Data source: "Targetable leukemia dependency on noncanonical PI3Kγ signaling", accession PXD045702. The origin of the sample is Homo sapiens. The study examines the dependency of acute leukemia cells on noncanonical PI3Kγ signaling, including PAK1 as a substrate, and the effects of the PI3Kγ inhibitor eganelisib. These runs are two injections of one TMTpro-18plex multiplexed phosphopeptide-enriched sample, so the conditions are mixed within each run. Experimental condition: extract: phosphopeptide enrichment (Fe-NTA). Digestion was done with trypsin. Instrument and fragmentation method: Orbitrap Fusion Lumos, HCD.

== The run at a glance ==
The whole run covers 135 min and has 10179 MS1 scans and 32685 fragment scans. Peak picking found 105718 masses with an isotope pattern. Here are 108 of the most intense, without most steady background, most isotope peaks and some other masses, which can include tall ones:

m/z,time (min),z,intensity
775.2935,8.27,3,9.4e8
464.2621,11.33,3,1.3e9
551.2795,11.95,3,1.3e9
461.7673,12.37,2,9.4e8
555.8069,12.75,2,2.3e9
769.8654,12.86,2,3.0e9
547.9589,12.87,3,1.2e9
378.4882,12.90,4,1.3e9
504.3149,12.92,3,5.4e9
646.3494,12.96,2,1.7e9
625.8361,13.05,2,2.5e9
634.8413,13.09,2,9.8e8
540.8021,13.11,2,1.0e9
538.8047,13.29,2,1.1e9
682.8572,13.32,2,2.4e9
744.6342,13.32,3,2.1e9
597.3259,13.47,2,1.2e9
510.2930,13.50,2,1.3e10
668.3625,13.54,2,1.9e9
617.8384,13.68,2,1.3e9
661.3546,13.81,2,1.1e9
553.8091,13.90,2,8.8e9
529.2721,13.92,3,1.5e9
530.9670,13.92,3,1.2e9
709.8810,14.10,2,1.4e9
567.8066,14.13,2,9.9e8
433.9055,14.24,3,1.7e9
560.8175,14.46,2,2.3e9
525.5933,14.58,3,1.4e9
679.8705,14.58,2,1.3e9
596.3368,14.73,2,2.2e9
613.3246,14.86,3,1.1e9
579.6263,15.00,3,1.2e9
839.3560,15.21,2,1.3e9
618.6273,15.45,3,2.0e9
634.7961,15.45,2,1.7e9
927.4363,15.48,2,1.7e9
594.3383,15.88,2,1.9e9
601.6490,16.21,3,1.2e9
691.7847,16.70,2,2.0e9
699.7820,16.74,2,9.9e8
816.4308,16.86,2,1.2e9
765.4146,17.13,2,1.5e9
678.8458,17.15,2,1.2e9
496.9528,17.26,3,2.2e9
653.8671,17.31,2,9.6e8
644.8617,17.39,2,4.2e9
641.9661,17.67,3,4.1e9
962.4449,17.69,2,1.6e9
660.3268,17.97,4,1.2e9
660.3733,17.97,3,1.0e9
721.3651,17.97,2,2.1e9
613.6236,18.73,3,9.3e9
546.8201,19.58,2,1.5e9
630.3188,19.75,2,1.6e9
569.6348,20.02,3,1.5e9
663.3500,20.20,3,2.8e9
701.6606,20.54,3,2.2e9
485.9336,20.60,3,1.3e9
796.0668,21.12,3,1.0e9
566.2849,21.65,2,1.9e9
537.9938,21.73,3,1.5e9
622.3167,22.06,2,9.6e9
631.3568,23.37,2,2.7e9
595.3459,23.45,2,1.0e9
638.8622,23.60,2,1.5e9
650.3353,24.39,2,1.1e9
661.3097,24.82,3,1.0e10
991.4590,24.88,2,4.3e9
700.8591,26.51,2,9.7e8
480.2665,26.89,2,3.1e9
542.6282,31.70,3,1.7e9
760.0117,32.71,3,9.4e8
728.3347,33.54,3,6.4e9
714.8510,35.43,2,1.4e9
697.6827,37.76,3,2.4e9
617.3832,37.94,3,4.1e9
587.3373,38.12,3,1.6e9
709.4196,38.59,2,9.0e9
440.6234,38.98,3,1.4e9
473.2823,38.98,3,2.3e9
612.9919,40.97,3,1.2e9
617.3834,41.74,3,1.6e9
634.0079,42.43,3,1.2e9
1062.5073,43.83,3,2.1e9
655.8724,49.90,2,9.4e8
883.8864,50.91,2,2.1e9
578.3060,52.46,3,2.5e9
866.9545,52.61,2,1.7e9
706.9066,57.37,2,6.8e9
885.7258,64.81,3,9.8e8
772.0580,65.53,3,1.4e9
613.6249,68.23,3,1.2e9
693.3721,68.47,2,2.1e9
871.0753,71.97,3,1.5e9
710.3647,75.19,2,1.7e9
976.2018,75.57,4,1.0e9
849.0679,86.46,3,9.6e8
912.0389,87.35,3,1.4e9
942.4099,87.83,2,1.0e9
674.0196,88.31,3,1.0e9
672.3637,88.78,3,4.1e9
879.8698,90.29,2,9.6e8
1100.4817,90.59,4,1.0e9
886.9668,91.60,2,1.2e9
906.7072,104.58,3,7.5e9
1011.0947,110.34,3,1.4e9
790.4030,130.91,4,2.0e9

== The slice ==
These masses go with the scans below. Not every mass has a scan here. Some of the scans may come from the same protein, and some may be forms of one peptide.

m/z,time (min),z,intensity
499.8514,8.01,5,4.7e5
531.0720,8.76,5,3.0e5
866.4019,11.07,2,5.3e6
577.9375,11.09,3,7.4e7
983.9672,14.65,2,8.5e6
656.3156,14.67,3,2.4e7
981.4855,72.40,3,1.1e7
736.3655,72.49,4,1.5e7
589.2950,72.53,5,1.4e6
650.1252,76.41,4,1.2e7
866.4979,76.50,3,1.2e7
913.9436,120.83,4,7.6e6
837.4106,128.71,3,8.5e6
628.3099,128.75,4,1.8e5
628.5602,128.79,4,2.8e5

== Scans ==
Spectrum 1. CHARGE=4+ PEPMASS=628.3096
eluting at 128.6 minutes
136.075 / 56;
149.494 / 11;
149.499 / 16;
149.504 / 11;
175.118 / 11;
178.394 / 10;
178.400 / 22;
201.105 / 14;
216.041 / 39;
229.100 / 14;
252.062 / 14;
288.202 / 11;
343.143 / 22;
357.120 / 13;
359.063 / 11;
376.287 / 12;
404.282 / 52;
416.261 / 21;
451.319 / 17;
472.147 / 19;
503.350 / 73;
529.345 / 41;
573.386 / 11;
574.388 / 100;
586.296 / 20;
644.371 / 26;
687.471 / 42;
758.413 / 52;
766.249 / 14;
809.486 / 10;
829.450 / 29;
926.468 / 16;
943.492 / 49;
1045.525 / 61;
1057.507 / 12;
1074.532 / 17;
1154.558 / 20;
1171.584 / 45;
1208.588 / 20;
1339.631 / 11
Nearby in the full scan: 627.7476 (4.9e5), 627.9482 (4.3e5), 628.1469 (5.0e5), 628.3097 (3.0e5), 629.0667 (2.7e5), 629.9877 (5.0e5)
Suggested sequence: (+304.21)-VVALY(+79.97)DYMPMNANDLQLR (prob. 0.95)
Fragment ions: 574.388 = b3 | 503.350 = b2 | 1045.525 = b6 | 136.075 = imm Y | 404.282 = b1 | 758.413 = y6 | 943.492 = y8 | 1171.584 = y10 | 687.471 = b4 | 529.345 = y4 | 216.041 = imm Y(ph) | 829.450 = y7 | 644.371 = y5 | 343.143 = int. PMN | 416.261 = y3 | 586.296 = y10^2 | 1208.588 = b7 | 1154.558 = y10-NH3 | 472.147 = int. LY(+79.97)D | 1074.532 = y9 | 926.468 = y8-NH3 | 201.105 = int. MP-CO | 229.100 = int. MP | 357.120 = int. LY(+79.97) | 376.287 = a1 | 1057.507 = y9-NH3 | 288.202 = y2 | 359.063 = int. Y(+79.97)D | 1339.631 = b8 | 175.118 = y1

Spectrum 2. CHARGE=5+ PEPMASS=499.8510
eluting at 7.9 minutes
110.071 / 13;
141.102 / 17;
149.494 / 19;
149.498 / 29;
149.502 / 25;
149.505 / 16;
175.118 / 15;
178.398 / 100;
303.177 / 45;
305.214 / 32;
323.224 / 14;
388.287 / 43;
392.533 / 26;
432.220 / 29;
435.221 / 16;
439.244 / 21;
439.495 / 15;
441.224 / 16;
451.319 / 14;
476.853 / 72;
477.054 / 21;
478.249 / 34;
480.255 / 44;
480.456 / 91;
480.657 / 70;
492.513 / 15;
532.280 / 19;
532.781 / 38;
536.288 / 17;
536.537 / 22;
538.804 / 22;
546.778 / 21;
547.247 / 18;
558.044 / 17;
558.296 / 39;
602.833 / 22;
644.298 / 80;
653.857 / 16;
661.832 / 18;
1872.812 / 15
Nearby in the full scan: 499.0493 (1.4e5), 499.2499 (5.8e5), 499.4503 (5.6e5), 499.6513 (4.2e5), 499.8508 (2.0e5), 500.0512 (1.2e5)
Suggested sequence: (+304.21)-SVS(+79.97)HGSNHTQK(+304.21)PDEQR (prob. 0.40) / (+304.21)-S(+79.97)VSHGSNHTQK(+304.21)PDEQR (prob. 0.40) / (+304.21)-SVSHGS(+79.97)NHTQK(+304.21)PDEQR (prob. 0.20)
Same sequence; the site is what is uncertain.
Fragment ions under the best match: 480.456 = parent-H3PO4^5 iso1 | 644.298 = y5 | 480.657 = parent-H3PO4^5 iso2 | 303.177 = y2 | 480.255 = parent-H3PO4^5 | 478.249 = b7-H3PO4^2 | 305.214 = intact tag | 432.220 = y3 | 538.804 = y6^2 | 602.833 = y7^2 | 546.778 = b8-H3PO4^2 | 547.247 = y4 | 175.118 = y1 | 110.071 = imm H

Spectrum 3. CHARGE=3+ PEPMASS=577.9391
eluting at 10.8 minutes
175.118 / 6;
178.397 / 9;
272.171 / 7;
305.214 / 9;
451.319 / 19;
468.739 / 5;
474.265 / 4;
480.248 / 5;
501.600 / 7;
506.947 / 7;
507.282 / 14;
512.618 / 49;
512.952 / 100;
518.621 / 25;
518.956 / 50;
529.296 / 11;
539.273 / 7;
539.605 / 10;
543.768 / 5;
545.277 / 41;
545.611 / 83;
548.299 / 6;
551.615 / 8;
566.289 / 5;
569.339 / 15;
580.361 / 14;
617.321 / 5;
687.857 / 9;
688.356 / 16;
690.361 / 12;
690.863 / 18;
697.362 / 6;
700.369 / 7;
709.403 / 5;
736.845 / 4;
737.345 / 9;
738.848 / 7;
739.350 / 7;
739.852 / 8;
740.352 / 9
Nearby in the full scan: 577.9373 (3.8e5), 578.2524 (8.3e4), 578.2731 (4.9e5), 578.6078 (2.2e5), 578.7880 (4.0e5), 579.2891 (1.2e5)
Suggested sequence: (+304.21)-QDS(+79.97)NRS(+79.97)EK(+304.21) (prob. 0.90)
Fragment ions: 545.277 = parent-H3PO4^3 | 451.319 = y1 | 580.361 = y2 | 305.214 = intact tag | 548.299 = b2 | 543.768 = y6-H3PO4^2 | 617.321 = b3-H3PO4

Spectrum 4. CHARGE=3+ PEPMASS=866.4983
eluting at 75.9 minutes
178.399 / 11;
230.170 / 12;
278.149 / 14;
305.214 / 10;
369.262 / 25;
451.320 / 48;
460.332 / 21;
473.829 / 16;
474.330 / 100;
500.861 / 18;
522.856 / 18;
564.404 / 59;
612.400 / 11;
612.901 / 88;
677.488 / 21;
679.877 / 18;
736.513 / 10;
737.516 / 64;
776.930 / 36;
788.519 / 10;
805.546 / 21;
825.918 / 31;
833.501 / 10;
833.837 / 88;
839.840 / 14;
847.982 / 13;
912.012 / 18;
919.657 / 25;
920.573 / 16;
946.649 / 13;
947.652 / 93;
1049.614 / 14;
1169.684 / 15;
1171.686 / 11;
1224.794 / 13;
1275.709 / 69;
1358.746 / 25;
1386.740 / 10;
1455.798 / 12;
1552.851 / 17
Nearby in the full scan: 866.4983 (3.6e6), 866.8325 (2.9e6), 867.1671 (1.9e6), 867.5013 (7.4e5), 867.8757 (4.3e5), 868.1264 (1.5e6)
Suggested sequence: (+304.21)-K(+304.21)PLPPT(+79.97)PEEDQILK(+304.21) (prob. 0.99)
Fragment ions: 474.330 = b3^2 | 947.652 = b3 | 833.837 = parent-H3PO4^3 | 612.901 = b6-H3PO4^2 | 1275.709 = y8 | 737.516 = b1 | 564.404 = y2 | 451.320 = y1 | 776.930 = y11-H3PO4^2 | 825.918 = y11^2 | 369.262 = b1^2 | 919.657 = a3 | 1358.746 = y9-H3PO4 | 677.488 = y3 | 805.546 = y4 | 522.856 = b4^2 | 679.877 = y9-H3PO4^2 | 912.012 = b11-H3PO4^2 | 1552.851 = y11-H3PO4 | 920.573 = y5 | 1049.614 = y6 | 1224.794 = b6-H3PO4 | 847.982 = b10-H3PO4^2 | 1455.798 = y10-H3PO4 | 788.519 = y4-NH3 | 305.214 = intact tag

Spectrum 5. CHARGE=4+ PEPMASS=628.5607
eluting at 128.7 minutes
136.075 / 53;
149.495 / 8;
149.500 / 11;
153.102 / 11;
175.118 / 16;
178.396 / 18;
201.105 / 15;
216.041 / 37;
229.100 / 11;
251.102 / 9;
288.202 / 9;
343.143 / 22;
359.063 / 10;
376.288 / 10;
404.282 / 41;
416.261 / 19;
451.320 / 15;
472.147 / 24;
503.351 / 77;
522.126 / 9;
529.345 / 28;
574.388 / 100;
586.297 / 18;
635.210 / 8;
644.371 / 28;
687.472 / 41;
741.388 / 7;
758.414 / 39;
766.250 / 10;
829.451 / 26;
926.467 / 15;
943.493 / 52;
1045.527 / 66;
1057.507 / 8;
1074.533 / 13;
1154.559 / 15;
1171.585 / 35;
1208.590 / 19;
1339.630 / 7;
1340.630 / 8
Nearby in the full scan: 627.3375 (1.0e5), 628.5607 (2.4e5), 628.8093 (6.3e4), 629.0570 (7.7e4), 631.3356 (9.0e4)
Suggested sequence: (+304.21)-VVALY(+79.97)DYMPMNANDLQLR picked at isotope +1 (prob. 0.95)
Fragment ions: 574.388 = b3 | 503.351 = b2 | 1045.527 = b6 | 136.075 = imm Y | 943.493 = y8 | 404.282 = b1 | 687.472 = b4 | 758.414 = y6 | 216.041 = imm Y(ph) | 1171.585 = y10 | 644.371 = y5 | 529.345 = y4 | 829.451 = y7 | 472.147 = int. LY(+79.97)D | 343.143 = int. PMN | 1208.590 = b7 | 416.261 = y3 | 586.297 = y10^2 | 175.118 = y1 | 1154.559 = y10-NH3 | 201.105 = int. MP-CO | 926.467 = y8-NH3 | 1074.533 = y9 | 229.100 = int. MP | 376.288 = a1 | 359.063 = int. Y(+79.97)D | 522.126 = int. Y(+79.97)DY | 288.202 = y2 | 1340.630 = b8 iso1 | 635.210 = int. LY(+79.97)DY | 1057.507 = y9-NH3 | 741.388 = y6-NH3 | 1339.630 = b8

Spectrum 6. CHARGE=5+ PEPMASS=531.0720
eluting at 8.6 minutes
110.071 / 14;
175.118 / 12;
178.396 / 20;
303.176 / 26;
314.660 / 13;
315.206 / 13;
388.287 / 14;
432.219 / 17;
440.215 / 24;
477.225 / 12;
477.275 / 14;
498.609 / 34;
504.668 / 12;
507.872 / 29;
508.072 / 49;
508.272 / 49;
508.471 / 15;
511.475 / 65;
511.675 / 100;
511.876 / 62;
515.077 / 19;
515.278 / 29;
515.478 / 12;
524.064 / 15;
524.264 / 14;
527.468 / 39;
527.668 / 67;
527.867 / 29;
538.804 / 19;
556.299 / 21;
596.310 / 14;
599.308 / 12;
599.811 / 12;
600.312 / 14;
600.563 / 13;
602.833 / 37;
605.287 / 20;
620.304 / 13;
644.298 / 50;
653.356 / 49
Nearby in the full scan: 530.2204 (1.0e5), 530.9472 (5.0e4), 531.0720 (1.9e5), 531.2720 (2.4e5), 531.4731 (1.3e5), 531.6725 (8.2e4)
Suggested sequence: (+304.21)-RS(+79.97)VSHGSNHTQK(+304.21)PDEQR (prob. 0.80) / (+304.21)-RSVS(+79.97)HGSNHTQK(+304.21)PDEQR (prob. 0.15) / (+304.21)-RSVSHGS(+79.97)NHTQK(+304.21)PDEQR (prob. 0.05)
Same sequence; the site is what is uncertain.
Fragment ions under the best match: 511.675 = parent-H3PO4^5 iso1 | 527.668 = parent-NH3^5 | 511.475 = parent-H3PO4^5 | 511.876 = parent-H3PO4^5 iso2 | 644.298 = y5 | 653.356 = y8^2 | 527.468 = parent-H2O^5 | 602.833 = y7^2 | 527.867 = parent-NH3^5 iso1 | 303.176 = y2 | 556.299 = b8-H3PO4^2 | 605.287 = b8^2 | 538.804 = y6^2 | 432.219 = y3 | 600.312 = a2 | 110.071 = imm H | 314.660 = b2^2 | 315.206 = b3-H3PO4^2 | 175.118 = y1

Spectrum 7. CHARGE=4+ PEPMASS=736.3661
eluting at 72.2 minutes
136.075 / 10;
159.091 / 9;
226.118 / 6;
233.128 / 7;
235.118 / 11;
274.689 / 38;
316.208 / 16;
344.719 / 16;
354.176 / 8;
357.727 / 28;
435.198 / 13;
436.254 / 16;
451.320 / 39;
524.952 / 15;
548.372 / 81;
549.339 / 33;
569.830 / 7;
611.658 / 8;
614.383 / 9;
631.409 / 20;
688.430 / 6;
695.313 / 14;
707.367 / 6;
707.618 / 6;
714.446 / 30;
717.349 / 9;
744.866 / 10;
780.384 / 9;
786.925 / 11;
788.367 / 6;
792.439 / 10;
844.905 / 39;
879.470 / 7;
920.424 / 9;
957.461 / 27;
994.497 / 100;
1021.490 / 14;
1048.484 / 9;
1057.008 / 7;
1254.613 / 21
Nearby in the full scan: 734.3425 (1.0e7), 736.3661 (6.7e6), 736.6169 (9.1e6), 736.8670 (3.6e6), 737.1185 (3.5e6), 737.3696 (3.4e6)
Suggested sequence: (+304.21)-MLWGSDPYPHAEPQQATT(+79.97)PK(+304.21) (prob. 0.99)
Fragment ions: 994.497 = b6 | 548.372 = y2 | 451.320 = y1 | 844.905 = b12^2 | 274.689 = y2^2 | 549.339 = b2 | 957.461 = b14^2 | 1254.613 = b8 | 631.409 = y3-H3PO4 | 436.254 = b1 | 316.208 = y3-H3PO4^2 | 695.313 = int. PYPHAE | 1021.490 = b15^2 | 435.198 = int. PHAE | 235.118 = int. PH | 792.439 = b4 | 744.866 = b10^2 | 136.075 = imm Y | 780.384 = b11^2 | 159.091 = imm W | 354.176 = int. PQQ | 1057.008 = b16^2 | 879.470 = b5 | 226.118 = int. PQ

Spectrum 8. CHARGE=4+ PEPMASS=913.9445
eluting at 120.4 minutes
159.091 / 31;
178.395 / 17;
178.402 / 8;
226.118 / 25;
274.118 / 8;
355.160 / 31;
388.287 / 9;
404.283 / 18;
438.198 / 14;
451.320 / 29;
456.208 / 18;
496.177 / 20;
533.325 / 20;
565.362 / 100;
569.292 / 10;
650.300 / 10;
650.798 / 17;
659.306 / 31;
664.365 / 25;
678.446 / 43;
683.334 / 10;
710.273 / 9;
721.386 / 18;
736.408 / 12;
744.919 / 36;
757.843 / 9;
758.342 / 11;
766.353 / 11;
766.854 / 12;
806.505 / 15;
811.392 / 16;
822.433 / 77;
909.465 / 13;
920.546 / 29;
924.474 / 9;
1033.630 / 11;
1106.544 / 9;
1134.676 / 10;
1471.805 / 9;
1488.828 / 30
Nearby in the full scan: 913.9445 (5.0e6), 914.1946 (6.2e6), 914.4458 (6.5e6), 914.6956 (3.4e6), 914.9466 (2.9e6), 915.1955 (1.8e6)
Suggested sequence: (+304.21)-VEMGTSS(+79.97)QNDVDMSWIPQETLNQINK(+304.21) (prob. 0.65) / (+304.21)-VEMGTSSQNDVDMS(+79.97)WIPQETLNQINK(+304.21) (prob. 0.30)
Same sequence; the site is what is uncertain.
Fragment ions under the best match: 565.362 = y2 | 822.433 = b5 | 678.446 = y3 | 744.919 = y10^2 | 159.091 = imm W | 355.160 = int. PQE | 1488.828 = y10 | 920.546 = y5 | 451.320 = y1 | 226.118 = int. PQ | 664.365 = b3 | 533.325 = b2 | 721.386 = b4 | 404.283 = b1 | 456.208 = int. PQET | 806.505 = y4 | 909.465 = b6 | 736.408 = y10-NH3^2 | 1033.630 = y6 | 683.334 = int. PQETLN | 1134.676 = y7 | 569.292 = int. PQETL | 1471.805 = y10-NH3 | 1106.544 = b8-H3PO4 | 274.118 = int. SW

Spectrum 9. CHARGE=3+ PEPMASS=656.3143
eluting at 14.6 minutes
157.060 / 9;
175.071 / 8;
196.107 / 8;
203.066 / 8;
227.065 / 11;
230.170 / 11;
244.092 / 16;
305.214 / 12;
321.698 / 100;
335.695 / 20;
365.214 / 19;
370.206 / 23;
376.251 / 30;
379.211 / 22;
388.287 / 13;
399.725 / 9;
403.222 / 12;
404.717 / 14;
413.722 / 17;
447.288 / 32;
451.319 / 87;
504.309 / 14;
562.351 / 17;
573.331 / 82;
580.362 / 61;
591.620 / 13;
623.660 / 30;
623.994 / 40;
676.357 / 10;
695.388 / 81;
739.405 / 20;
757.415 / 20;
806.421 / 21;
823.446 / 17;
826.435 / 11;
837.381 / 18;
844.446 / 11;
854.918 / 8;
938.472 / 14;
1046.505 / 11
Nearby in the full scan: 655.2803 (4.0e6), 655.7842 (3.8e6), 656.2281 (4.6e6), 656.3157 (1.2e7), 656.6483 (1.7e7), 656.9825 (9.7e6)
Suggested sequence: (+304.21)-AAGS(+79.97)PSSSDQDEK(+304.21) (prob. 0.99)
Fragment ions: 451.319 = y1 | 573.331 = b4-H3PO4 | 695.388 = y3 | 580.362 = y2 | 623.994 = parent-H3PO4^3 iso1 | 447.288 = b2 | 376.251 = b1 | 623.660 = parent-H3PO4^3 | 806.421 = y4-NH3 | 757.415 = b6-H3PO4 | 837.381 = b6-H2O | 562.351 = y2-H2O | 823.446 = y4 | 244.092 = int. DQ | 504.309 = b3 | 938.472 = y5 | 403.222 = y4-H2O^2 | 305.214 = intact tag | 1046.505 = b9-H3PO4 | 844.446 = b7-H3PO4 | 157.060 = int. SS-H2O | 203.066 = int. SD | 175.071 = int. SS

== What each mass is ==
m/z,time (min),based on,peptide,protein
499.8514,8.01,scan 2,(+304.21)-SVS(+79.97)HGSNHTQK(+304.21)PDEQR (site uncertain),PRRC2C
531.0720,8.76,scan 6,(+304.21)-RS(+79.97)VSHGSNHTQK(+304.21)PDEQR (site uncertain),PRRC2C
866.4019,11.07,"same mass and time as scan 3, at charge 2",(+304.21)-QDS(+79.97)NRS(+79.97)EK(+304.21),PRRC2C
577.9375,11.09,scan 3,(+304.21)-QDS(+79.97)NRS(+79.97)EK(+304.21),PRRC2C
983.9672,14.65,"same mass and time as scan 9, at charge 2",(+304.21)-AAGS(+79.97)PSSSDQDEK(+304.21),PRRC2C
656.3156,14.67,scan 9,(+304.21)-AAGS(+79.97)PSSSDQDEK(+304.21),PRRC2C
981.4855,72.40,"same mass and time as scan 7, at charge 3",(+304.21)-MLWGSDPYPHAEPQQATT(+79.97)PK(+304.21),PRRC2C
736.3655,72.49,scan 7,(+304.21)-MLWGSDPYPHAEPQQATT(+79.97)PK(+304.21),PRRC2C
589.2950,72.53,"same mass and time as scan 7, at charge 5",(+304.21)-MLWGSDPYPHAEPQQATT(+79.97)PK(+304.21),PRRC2C
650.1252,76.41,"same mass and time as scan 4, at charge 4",(+304.21)-K(+304.21)PLPPT(+79.97)PEEDQILK(+304.21),BTK
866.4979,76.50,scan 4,(+304.21)-K(+304.21)PLPPT(+79.97)PEEDQILK(+304.21),BTK
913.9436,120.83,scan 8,(+304.21)-VEMGTSS(+79.97)QNDVDMSWIPQETLNQINK(+304.21) (site uncertain),SSR1
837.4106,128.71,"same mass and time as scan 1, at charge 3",(+304.21)-VVALY(+79.97)DYMPMNANDLQLR,BTK
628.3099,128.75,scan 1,(+304.21)-VVALY(+79.97)DYMPMNANDLQLR,BTK
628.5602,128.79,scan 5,(+304.21)-VVALY(+79.97)DYMPMNANDLQLR picked at isotope +1,BTK

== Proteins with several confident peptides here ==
- Scans 1, 4 and 5: 2 peptides of Tyrosine-protein kinase BTK (BTK, Q06187). These scans cover residues 186-199 and 219-236 of its 659 residues.
- Scans 2, 3, 6, 7 and 9: 5 peptides of Protein PRRC2C (PRRC2C, Q9Y520). These scans cover residues 184-196, 631-638, 805-824 and 923-939 of its 2896 residues.